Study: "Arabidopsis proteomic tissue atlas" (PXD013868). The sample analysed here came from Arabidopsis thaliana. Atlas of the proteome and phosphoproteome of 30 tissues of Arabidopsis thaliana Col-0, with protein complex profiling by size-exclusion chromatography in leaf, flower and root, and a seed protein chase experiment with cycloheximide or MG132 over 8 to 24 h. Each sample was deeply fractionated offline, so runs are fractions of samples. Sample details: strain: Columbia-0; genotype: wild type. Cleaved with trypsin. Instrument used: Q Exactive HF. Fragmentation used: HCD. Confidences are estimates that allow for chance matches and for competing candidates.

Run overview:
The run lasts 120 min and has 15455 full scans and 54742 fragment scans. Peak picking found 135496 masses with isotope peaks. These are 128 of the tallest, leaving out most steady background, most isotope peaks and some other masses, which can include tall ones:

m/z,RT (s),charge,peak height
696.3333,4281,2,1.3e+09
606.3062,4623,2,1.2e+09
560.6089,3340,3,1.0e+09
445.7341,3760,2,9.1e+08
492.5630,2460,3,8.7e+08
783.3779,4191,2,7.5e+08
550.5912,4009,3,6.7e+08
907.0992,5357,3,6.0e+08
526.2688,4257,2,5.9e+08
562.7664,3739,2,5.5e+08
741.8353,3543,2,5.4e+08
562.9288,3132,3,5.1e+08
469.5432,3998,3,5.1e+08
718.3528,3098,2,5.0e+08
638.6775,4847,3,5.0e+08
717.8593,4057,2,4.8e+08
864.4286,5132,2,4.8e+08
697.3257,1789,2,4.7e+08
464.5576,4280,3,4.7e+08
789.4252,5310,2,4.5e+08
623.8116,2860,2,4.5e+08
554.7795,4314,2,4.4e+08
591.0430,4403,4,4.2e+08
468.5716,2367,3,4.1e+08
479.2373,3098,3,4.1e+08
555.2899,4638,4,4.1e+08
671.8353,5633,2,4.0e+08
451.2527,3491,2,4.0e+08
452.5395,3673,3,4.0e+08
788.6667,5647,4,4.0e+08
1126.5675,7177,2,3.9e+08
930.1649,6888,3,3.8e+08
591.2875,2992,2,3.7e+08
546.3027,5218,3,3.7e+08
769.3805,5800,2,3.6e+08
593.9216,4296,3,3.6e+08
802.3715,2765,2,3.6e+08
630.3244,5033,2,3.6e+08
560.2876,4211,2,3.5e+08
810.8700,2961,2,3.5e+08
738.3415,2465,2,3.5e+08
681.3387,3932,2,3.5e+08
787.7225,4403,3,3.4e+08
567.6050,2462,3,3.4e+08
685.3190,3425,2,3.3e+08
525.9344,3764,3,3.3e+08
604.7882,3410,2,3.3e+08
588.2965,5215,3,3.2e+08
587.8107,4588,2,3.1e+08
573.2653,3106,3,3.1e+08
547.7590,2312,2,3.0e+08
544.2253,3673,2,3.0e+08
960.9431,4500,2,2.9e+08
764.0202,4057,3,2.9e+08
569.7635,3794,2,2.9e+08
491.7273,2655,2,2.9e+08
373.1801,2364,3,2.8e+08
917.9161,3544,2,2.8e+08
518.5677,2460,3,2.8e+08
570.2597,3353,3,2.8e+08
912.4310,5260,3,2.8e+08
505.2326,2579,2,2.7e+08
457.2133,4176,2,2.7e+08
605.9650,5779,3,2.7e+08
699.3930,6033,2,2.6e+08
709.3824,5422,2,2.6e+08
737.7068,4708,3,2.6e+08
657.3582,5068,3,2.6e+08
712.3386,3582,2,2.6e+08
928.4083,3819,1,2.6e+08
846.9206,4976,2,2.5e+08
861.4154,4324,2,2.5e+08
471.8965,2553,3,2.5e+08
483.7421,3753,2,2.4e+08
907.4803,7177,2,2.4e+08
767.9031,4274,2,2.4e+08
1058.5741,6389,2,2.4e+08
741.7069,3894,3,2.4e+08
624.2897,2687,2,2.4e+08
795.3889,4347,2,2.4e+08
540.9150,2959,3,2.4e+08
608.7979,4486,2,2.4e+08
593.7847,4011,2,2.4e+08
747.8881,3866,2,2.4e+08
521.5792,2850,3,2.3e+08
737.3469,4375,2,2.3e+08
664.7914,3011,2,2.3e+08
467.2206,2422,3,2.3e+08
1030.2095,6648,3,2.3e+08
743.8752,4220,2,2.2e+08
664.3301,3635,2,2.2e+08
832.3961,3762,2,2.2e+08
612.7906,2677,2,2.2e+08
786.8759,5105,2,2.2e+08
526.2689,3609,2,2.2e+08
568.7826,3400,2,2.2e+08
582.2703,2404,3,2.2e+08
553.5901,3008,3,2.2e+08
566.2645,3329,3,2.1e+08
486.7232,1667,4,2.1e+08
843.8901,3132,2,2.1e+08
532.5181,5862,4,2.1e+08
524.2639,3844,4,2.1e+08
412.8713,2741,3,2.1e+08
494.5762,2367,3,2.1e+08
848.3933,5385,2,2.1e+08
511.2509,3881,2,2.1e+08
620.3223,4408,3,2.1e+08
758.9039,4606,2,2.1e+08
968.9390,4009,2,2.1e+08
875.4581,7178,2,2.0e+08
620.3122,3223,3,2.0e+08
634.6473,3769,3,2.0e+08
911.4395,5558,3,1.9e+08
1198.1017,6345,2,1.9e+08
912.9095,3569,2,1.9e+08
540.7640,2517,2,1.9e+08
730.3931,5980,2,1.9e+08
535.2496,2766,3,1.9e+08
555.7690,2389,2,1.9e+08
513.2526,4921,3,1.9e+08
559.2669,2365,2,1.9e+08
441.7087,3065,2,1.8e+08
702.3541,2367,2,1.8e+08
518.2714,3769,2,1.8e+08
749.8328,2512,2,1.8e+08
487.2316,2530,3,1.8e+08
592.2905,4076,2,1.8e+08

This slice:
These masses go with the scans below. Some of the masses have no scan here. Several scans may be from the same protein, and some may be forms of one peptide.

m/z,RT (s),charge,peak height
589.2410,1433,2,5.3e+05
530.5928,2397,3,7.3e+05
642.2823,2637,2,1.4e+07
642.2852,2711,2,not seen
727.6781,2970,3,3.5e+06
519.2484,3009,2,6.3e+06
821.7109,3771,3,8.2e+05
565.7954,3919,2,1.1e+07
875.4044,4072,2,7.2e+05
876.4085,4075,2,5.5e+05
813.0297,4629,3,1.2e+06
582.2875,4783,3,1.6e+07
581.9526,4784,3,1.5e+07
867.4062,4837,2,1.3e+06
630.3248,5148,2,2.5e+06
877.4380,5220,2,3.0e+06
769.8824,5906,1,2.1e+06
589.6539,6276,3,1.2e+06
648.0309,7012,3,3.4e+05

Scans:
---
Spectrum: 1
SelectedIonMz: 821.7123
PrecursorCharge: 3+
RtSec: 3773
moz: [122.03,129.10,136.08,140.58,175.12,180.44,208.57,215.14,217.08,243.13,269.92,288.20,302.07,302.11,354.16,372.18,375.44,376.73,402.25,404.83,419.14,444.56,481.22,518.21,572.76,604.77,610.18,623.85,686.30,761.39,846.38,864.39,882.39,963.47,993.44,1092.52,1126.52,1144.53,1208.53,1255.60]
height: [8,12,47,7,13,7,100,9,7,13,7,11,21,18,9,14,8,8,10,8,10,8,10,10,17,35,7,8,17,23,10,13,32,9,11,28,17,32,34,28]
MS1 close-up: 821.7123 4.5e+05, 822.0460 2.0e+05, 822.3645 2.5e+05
Interpreted peaks: y1 (175.12) | y2 (288.20) | y10 (1208.53) | y10++ (604.77) | y11++ (686.30) | b8 (882.39) | b10 (1092.52) | b11 (1255.60) | y10-CH4SO (1144.53) | b8-H2O (864.39) | b9-H2O++ (481.22) | immonium Y (136.08)
Likeliest peptide: HDLESAQTPLYPM[+15.9949]M[+15.9949]SESPELR
Match probability: 90%
From: Protein LIFEGUARD 2 (LFG2, Q9M1V9)

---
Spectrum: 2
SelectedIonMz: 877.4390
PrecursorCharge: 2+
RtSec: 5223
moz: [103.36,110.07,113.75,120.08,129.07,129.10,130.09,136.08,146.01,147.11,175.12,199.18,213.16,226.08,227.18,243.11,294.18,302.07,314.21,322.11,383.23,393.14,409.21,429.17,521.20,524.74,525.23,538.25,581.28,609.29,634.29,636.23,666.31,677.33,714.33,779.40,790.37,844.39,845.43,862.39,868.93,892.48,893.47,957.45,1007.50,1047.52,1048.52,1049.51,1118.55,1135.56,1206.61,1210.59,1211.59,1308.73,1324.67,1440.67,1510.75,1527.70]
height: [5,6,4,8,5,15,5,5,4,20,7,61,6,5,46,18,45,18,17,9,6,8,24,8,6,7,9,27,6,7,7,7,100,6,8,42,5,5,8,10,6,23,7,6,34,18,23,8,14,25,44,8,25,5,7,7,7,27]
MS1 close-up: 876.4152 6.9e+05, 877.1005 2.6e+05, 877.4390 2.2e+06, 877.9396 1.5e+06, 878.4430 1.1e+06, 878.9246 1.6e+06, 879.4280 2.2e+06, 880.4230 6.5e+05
Interpreted peaks: y1 (147.11) | y2 (294.18) | y3 (409.21) | y4 (538.25) | y5 (609.29) | y6 (666.31) | y7 (779.40) | y8 (892.48) | y9 (1007.50) | y10 (1135.56) | y11 (1206.61) | y12++ (677.33) | y13 (1440.67) | y14 (1527.70) | b2 (227.18) | b3 (314.21) | b8 (862.39) | y1-H2O (129.10) | y1-NH3 (130.09) | b4-H2O (383.23) | b8-H2O (844.39) | a2 (199.18) | parent-NH3++ (868.93) | int(GA) (129.07) | int(SSM[+15.9949]) (322.11) | int(SSM[+15.9949]A) (393.14) | immonium F (120.08)
Likeliest peptide: LLSSM[+15.9949]AQDLLGAEDFK
Match probability: 99%
From: F18B13.11 protein (F19K16.1, Q9S7T4)
Apparently also in the isolation window: NQDALYGLSGVSWEGR, 2+, precursor 876.42. Ions: y1 (175.12) | b2 (243.11) | b4 (429.17) | y10 (1047.52) | b11 (1118.55) | y11 (1210.59)

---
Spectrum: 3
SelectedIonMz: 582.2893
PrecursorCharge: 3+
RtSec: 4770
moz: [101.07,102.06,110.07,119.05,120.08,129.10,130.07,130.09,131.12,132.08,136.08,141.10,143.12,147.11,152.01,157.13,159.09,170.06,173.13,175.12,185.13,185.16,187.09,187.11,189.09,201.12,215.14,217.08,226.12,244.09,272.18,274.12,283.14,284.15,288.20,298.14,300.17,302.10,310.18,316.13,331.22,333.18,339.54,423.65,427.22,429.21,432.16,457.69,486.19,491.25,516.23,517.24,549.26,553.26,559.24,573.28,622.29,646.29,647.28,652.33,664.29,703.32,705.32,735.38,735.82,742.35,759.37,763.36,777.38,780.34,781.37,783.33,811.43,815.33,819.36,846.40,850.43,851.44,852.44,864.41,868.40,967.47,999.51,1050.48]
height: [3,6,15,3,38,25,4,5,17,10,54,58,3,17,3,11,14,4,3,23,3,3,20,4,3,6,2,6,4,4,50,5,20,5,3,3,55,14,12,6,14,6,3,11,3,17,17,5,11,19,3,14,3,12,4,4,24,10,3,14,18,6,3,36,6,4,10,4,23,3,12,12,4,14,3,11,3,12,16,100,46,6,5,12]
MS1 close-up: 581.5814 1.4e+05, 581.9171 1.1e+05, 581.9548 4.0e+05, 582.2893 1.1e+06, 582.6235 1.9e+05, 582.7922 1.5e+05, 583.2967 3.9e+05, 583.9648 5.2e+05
Interpreted peaks: y1 (147.11) | y2 (310.18) | y4 (553.26) | y5 (652.33) | y6 (781.37) | y7 (868.40) | y8 (967.47) | b6 (664.29) | b7 (777.38) | y1-H2O (129.10) | y1-NH3 (130.09) | y6-H2O (763.36) | y13-NH3++ (742.35) | b2-H2O (226.12) | b6-H2O (646.29) | b7-H2O (759.37) | immonium E (102.06) | immonium F (120.08) | immonium Y (136.08)
Likeliest peptide: DKFGDTLVSEVNEYK with an M+1 precursor
Match probability: 99%
From: Protein STRICTOSIDINE SYNTHASE-LIKE 11 (SSL11, P92976)

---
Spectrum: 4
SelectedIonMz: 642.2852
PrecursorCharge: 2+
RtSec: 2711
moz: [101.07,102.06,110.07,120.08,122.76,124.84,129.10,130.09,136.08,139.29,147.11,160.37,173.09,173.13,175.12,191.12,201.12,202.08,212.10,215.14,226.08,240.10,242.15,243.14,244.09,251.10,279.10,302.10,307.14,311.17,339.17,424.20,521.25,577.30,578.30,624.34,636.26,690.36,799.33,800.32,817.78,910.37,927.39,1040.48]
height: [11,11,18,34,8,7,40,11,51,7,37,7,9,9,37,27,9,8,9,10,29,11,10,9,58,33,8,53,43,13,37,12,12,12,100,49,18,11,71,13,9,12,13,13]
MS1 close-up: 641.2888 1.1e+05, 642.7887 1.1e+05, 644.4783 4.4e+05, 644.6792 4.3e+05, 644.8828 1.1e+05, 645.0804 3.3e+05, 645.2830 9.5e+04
Interpreted peaks: y1 (147.11) | y2 (307.14) | y4 (521.25) | y5 (636.26) | y6 (799.33) | y7 (927.39) | y8 (1040.48) | b2 (244.09) | y1-H2O (129.10) | y1-NH3 (130.09) | y7-NH3 (910.37) | b2-H2O (226.08) | b3-H2O (339.17) | a1 (102.06) | int(LQ) (242.15) | int(YD-CO) (251.10) | int(YD) (279.10) | immonium Q (101.07) | immonium Y (136.08)
Likeliest peptide: ENLQYDDVC[+57.0215]K
Match probability: 99%
From: Folate synthesis bifunctional protein, mitochondrial (MitHPPK/DHPS, Q9SZV3)

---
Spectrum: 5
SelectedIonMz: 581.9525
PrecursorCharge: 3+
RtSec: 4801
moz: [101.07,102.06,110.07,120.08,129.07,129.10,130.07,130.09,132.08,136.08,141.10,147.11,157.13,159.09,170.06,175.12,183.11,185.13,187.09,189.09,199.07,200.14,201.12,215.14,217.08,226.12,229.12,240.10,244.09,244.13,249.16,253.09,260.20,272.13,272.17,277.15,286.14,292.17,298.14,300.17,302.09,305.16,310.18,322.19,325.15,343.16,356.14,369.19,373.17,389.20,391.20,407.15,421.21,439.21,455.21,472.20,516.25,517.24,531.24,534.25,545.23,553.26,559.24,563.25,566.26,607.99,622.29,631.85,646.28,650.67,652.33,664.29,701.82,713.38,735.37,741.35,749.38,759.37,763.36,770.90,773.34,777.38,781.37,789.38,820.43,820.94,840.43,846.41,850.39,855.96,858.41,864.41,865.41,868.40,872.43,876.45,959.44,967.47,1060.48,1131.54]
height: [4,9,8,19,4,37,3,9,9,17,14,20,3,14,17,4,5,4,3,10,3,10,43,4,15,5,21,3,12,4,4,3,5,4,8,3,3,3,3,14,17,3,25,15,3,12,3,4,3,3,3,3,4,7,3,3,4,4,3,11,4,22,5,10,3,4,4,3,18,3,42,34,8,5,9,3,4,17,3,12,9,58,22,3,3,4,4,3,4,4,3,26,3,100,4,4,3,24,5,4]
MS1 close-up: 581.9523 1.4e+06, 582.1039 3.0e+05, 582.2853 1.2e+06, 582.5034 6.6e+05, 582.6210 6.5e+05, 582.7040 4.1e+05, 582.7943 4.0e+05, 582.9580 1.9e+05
Interpreted peaks: y1 (147.11) | y2 (310.18) | y3 (439.21) | y4 (553.26) | y5 (652.33) | y6 (781.37) | y7 (868.40) | y8 (967.47) | b2 (244.13) | b3 (391.20) | b5 (563.25) | b6 (664.29) | b7 (777.38) | b7++ (389.20) | b8 (876.45) | y1-H2O (129.10) | y1-NH3 (130.09) | y2-H2O (292.17) | y6-H2O (763.36) | y7-H2O (850.39) | b2-H2O (226.12) | b5-H2O (545.23) | b6-H2O (646.28) | b7-H2O (759.37) | parent++ (872.43) | int(DT-CO) (189.09) | int(DT-H2O) (199.07) | int(EV-CO) (201.12) | int(TL) (215.14) | int(DT) (217.08) | int(EV) (229.12) | int(NE) (244.09) | int(EVN-H2O) (325.15) | int(EVN) (343.16) | int(NEY) (407.15) | immonium E (102.06) | immonium F (120.08) | immonium Y (136.08)
Likeliest peptide: DKFGDTLVSEVNEYK
Match probability: 99%
From: Protein STRICTOSIDINE SYNTHASE-LIKE 11 (SSL11, P92976)

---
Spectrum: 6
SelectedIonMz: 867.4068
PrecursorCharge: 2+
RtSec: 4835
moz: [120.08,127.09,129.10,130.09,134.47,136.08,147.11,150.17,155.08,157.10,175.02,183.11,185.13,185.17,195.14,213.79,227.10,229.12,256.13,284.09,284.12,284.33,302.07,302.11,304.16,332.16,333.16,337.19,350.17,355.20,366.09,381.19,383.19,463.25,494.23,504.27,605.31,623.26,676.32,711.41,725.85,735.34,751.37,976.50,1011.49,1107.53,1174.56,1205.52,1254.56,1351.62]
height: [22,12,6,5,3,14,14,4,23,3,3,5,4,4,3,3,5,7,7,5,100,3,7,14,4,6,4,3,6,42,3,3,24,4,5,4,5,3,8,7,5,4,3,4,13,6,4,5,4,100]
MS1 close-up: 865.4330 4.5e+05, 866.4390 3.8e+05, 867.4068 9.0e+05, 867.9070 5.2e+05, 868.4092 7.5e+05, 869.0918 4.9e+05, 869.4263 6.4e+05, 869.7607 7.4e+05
Interpreted peaks: y1 (147.11) | y4 (494.23) | y5 (623.26) | y8 (1011.49) | y10 (1254.56) | y11 (1351.62) | y11++ (676.32) | y12++ (725.85) | b2 (155.08) | b3 (284.12) | b4 (383.19) | y1-H2O (129.10) | y1-NH3 (130.09) | a2 (127.09) | a3 (256.13) | a4 (355.20) | int(PE) (227.10) | int(EV) (229.12) | immonium F (120.08)
Likeliest peptide: GPEVPNEQLFETMDK
Match probability: 99%
From: Probable inactive DNA (cytosine-5)-methyltransferase DRM3 (DRM3, Q8H1E8)

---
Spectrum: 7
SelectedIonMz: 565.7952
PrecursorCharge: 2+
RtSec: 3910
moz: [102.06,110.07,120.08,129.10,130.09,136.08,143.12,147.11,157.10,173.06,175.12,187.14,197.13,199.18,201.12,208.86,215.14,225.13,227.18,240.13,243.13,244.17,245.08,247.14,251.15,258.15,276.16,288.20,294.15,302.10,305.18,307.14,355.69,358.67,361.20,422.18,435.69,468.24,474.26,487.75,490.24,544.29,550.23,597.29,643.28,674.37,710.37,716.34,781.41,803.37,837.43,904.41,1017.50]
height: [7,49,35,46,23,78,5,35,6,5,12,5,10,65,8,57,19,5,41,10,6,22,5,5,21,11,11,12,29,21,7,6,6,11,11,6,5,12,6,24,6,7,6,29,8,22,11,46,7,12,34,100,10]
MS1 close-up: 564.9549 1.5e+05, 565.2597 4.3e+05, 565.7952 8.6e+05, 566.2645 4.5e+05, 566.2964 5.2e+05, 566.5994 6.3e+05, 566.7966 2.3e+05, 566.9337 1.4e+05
Interpreted peaks: y1 (175.12) | y2 (361.20) | y3 (490.24) | y5 (716.34) | y5++ (358.67) | y6 (803.37) | y7 (904.41) | y8 (1017.50) | b2 (227.18) | a2 (199.18) | immonium E (102.06)
Likeliest peptide: ILTSPEEWR
Match probability: 99%
From: F18B13.11 protein (F19K16.1, Q9S7T4)

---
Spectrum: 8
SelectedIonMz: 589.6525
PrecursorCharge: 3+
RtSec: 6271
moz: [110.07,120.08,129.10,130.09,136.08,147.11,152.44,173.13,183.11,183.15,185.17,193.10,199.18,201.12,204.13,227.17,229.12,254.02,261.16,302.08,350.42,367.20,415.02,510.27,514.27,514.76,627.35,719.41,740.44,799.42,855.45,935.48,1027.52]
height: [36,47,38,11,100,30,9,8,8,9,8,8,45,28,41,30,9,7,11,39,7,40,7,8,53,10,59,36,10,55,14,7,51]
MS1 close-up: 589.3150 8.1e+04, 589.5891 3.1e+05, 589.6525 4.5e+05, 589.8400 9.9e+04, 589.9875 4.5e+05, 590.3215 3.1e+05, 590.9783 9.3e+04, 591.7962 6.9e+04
Interpreted peaks: y1 (147.11) | y2 (204.13) | y3 (367.20) | y4 (514.27) | y5 (627.35) | y6 (740.44) | y7 (855.45) | b7 (799.42) | b9 (1027.52) | y1-H2O (129.10) | y1-NH3 (130.09) | b4-NH3++ (229.12) | a2 (193.10) | int(IL-CO) (199.18) | int(IL) (227.17) | int(LF) (261.16) | immonium F (120.08) | immonium Y (136.08)
Likeliest peptide: YGPRPLDLDILFYGK
Match probability: 99%
From: Folate synthesis bifunctional protein, mitochondrial (MitHPPK/DHPS, Q9SZV3) (or a close relative)

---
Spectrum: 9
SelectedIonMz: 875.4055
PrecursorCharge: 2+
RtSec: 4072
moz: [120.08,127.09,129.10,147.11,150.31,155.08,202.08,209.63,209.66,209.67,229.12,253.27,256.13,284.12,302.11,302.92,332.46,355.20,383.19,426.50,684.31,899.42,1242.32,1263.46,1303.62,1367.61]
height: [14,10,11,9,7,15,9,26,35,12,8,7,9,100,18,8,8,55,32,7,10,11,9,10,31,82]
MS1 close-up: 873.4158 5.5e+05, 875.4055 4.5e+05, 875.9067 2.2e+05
Relative to scan 6, the neutral mass is about 16.00 Da heavier. Recurring here: scan 6's b2, b3, b4 and y1. Moved by the same mass, divided by the ion's charge: that scan's y11 to 1367.61, y11++ to 684.31.
Interpreted peaks: y1 (147.11) | y7 (899.42) | y11 (1367.61) | y11++ (684.31) | b2 (155.08) | b3 (284.12) | b4 (383.19) | y1-H2O (129.10) | y11-CH4SO (1303.62) | a2 (127.09) | a3 (256.13) | a4 (355.20) | int(EV) (229.12) | immonium F (120.08)
Likeliest peptide: GPEVPNEQLFETM[+15.9949]DK
Match probability: 90%
From: Probable inactive DNA (cytosine-5)-methyltransferase DRM3 (DRM3, Q8H1E8)

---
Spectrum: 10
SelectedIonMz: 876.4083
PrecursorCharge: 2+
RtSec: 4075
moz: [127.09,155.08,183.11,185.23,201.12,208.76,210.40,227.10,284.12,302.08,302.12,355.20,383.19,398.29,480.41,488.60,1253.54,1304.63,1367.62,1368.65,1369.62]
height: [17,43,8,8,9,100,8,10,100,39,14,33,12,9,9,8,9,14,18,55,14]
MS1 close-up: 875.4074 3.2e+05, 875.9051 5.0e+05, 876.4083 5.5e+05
Interpreted peaks: y11 (1367.62) | b2 (155.08) | b3 (284.12) | b4 (383.19) | y10-NH3 (1253.54) | a2 (127.09) | a4 (355.20)
Likeliest peptide: GPEVPNEQLFETM[+15.9949]DK with an M+2 precursor
Match probability: 60%
From: Probable inactive DNA (cytosine-5)-methyltransferase DRM3 (DRM3, Q8H1E8), if the peptide is right

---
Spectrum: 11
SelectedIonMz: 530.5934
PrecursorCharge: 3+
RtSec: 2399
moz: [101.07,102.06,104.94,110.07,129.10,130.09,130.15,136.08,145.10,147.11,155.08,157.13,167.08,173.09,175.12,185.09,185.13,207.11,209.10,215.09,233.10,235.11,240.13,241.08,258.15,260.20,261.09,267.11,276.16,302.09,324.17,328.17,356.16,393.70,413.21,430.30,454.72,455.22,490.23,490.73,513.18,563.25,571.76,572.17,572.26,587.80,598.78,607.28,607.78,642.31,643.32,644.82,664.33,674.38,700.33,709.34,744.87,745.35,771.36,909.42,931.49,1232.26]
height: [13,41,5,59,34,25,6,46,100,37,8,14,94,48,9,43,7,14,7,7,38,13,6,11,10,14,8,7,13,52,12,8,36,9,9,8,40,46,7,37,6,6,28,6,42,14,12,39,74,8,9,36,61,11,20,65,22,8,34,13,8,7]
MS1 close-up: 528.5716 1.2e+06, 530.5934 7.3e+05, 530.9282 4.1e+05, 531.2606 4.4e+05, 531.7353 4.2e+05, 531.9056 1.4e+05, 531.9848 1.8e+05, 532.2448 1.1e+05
Interpreted peaks: y1 (147.11) | y2 (260.20) | y4 (430.30) | y6 (674.38) | y11++ (587.80) | y12++ (644.82) | y13++ (709.34) | y14++ (744.87) | b2 (173.09) | y1-H2O (129.10) | y1-NH3 (130.09) | y13-H2O++ (700.33) | b2-H2O (155.08) | a2 (145.10) | immonium E (102.06)
Likeliest peptide: TAENGGEEKDELGLK
Match probability: 99%
From: Protein DETOXIFICATION 21 (DTX21, Q8W488)

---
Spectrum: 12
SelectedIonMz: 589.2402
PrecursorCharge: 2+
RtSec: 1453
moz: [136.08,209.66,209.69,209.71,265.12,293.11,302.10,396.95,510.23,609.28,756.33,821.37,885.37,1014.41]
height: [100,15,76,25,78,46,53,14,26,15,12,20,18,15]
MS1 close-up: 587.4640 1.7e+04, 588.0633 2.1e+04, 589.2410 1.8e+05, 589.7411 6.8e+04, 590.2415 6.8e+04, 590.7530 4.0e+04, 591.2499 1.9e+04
Interpreted peaks: y4 (510.23) | y5 (609.28) | y6 (756.33) | y7 (885.37) | y8 (1014.41) | b2 (293.11) | y7-CH4SO (821.37) | a2 (265.12) | immonium Y (136.08)
Likeliest peptide: YEEM[+15.9949]VESM[+15.9949]K
Match probability: 99%
From: phosphoenolpyruvate carboxylase (AT9943_LOCUS9249, A0A7G2EJX0)

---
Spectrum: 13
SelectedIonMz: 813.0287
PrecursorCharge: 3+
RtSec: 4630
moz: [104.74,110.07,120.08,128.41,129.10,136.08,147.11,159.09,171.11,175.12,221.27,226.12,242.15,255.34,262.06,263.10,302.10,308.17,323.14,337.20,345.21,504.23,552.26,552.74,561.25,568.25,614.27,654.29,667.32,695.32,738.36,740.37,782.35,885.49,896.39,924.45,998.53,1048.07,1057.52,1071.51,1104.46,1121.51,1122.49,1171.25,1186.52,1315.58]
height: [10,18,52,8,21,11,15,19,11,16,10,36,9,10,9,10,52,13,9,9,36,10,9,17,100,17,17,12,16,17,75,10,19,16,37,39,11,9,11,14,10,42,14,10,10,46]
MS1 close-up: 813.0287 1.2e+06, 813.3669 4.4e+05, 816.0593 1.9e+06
Interpreted peaks: y1 (175.12) | y7 (695.32) | y8 (782.35) | y9 (896.39) | y11 (1121.51) | y11++ (561.25) | b2 (171.11) | b3 (308.17) | b5 (568.25) | b6 (667.32) | b7 (738.36) | b8 (924.45) | b9 (1071.51) | b10 (1186.52) | b11 (1315.58) | y11-NH3 (1104.46) | y11-NH3++ (552.74) | b21-H2O++ (1122.49) | int(PQ) (226.12) | int(FD) (263.10) | immonium H (110.07) | immonium F (120.08) | immonium W (159.09)
Likeliest peptide: AVHMEVAWFDEPQNSSGTM[+15.9949]GAR with an M+1 precursor
Match probability: 99%
From: ABC transporter B family member 11 (ABCB11, Q9FWX7)

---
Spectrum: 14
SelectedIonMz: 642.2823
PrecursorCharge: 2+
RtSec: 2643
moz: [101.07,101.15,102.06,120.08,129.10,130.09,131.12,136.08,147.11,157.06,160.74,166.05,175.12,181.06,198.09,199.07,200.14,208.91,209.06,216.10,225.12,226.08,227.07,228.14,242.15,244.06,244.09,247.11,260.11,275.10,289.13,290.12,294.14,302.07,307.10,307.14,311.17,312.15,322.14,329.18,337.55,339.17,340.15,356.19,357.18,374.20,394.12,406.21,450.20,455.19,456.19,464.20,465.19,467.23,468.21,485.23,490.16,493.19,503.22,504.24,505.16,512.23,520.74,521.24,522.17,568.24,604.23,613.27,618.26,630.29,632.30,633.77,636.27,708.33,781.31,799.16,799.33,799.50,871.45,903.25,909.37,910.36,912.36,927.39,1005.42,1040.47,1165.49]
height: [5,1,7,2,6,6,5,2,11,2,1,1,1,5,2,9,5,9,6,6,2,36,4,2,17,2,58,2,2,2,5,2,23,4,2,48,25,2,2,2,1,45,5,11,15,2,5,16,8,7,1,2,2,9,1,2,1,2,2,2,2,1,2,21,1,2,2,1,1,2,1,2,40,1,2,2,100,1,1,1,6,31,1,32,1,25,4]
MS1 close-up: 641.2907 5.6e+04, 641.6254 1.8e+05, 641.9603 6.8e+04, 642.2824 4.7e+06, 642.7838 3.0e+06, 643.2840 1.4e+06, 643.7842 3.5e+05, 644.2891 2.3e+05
The same precursor as scan 4. Recurring here: that scan's b2, y1, y2, y4, y5, y6, y7 and y8.
Interpreted peaks: y1 (147.11) | y2 (307.14) | y3 (406.21) | y4 (521.24) | y5 (636.27) | y6 (799.33) | y7 (927.39) | y7++ (464.20) | y8 (1040.47) | y8++ (520.74) | b2 (244.09) | b3 (357.18) | b4 (485.23) | y1-H2O (129.10) | y1-NH3 (130.09) | y2-H2O (289.13) | y2-NH3 (290.12) | y5-H2O (618.26) | y7-H2O (909.37) | y7-NH3 (910.36) | y7-H2O++ (455.19) | y8-NH3++ (512.23) | b2-H2O (226.08) | b2-NH3 (227.07) | b3-H2O (339.17) | b3-NH3 (340.15) | b4-H2O (467.23) | b4-NH3 (468.21) | b5-H2O (630.29) | a1 (102.06) | a2 (216.10) | a3 (329.18) | parent-NH3++ (633.77) | int(NL-CO) (200.14) | int(NL) (228.14) | int(LQ) (242.15) | int(VC[+57.0215]) (260.11) | int(NLQ) (356.19) | int(YDD) (394.12) | int(DDVC[+57.0215]) (490.16) | int(YDDV) (493.19) | immonium Q (101.07) | immonium Y (136.08)
Likeliest peptide: ENLQYDDVC[+57.0215]K
Match probability: 99%
From: Folate synthesis bifunctional protein, mitochondrial (MitHPPK/DHPS, Q9SZV3)

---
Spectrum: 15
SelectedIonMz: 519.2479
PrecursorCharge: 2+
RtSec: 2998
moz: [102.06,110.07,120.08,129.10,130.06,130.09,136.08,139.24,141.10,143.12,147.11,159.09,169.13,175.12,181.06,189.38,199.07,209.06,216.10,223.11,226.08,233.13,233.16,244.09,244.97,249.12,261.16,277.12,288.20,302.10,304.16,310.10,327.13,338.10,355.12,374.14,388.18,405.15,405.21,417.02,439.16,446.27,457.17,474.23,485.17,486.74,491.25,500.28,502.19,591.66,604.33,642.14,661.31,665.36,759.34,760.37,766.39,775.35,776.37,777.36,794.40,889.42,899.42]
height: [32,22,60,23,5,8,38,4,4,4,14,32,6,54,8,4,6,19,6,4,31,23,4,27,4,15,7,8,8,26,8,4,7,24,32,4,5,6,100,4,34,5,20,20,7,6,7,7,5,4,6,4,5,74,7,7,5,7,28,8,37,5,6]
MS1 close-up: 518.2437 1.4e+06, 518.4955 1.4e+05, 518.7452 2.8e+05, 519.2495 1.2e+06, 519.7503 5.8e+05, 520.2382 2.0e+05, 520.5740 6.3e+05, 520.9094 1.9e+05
Interpreted peaks: y1 (175.12) | y2 (304.16) | y3 (405.21) | y5 (665.36) | y6 (794.40) | b2 (244.09) | y3-NH3 (388.18) | y4-H2O (500.28) | b2-H2O (226.08) | b3-H2O (355.12) | b4-H2O (502.19) | a1 (102.06) | a2 (216.10) | int(EF-CO) (249.12) | int(EF) (277.12) | int(EFLT) (491.25) | immonium F (120.08)
Likeliest peptide: ENEFLTER
Match probability: 99%
From: Filament-like plant protein 6 (FPP6, Q9C698)

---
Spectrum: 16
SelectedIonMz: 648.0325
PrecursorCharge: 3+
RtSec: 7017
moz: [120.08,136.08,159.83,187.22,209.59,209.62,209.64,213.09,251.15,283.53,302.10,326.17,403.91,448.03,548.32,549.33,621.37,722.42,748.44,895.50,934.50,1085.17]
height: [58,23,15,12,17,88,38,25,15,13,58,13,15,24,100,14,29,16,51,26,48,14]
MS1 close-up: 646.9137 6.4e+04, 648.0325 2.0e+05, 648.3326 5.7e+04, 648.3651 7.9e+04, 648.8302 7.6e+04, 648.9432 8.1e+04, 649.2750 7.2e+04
Interpreted peaks: y4 (548.32) | y6 (748.44) | y7 (895.50) | b2 (251.15) | b6 (621.37) | b7 (722.42) | b9 (934.50) | int(PD) (213.09) | int(PDL) (326.17) | immonium F (120.08) | immonium Y (136.08)
Likeliest peptide: HLLGSITPDLFSIPYLR
Match probability: 90%
From: Receptor protein kinase-like protein At4g34220 (At4g34220, Q94C77)

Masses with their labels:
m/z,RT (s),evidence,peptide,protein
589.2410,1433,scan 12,YEEM[+15.9949]VESM[+15.9949]K,phosphoenolpyruvate carboxylase (A0A7G2EJX0)
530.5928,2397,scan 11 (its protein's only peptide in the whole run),TAENGGEEKDELGLK,DTX21 (rests on one peptide)
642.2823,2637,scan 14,ENLQYDDVC[+57.0215]K,MitHPPK/DHPS
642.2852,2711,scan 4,ENLQYDDVC[+57.0215]K,MitHPPK/DHPS
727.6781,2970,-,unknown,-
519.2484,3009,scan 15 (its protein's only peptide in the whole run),ENEFLTER,FPP6 (rests on one peptide)
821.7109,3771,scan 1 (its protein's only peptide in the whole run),HDLESAQTPLYPM[+15.9949]M[+15.9949]SESPELR,LFG2 (rests on one peptide)
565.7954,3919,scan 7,ILTSPEEWR,F19K16.1
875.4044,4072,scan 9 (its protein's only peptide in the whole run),GPEVPNEQLFETM[+15.9949]DK,DRM3 (rests on one peptide)
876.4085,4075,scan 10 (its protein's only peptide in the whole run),GPEVPNEQLFETM[+15.9949]DK with an M+2 precursor (uncertain),"DRM3, if the peptide is right (rests on one peptide)"
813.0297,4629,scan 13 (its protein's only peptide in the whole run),AVHMEVAWFDEPQNSSGTM[+15.9949]GAR with an M+1 precursor,ABCB11 (rests on one peptide)
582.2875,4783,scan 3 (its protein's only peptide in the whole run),DKFGDTLVSEVNEYK with an M+1 precursor,SSL11 (rests on one peptide)
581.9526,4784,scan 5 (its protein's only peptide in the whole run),DKFGDTLVSEVNEYK,SSL11 (rests on one peptide)
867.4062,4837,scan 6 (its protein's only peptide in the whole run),GPEVPNEQLFETMDK,DRM3 (rests on one peptide)
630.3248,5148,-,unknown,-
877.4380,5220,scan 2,LLSSM[+15.9949]AQDLLGAEDFK,F19K16.1
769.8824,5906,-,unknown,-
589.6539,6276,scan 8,YGPRPLDLDILFYGK,MitHPPK/DHPS (or a close relative)
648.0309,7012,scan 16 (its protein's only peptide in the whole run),HLLGSITPDLFSIPYLR,At4g34220 (rests on one peptide)

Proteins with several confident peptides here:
- Scans 2 and 7: 2 peptides of F18B13.11 protein (F19K16.1, Q9S7T4). These scans cover residues 312-327 and 402-410 of its 1076 residues.
- Scans 4, 8 and 14: 2 peptides of Folate synthesis bifunctional protein, mitochondrial (MitHPPK/DHPS, Q9SZV3). These scans cover residues 173-187 and 414-423 of its 554 residues. 1 of the peptides could also come from a close relative.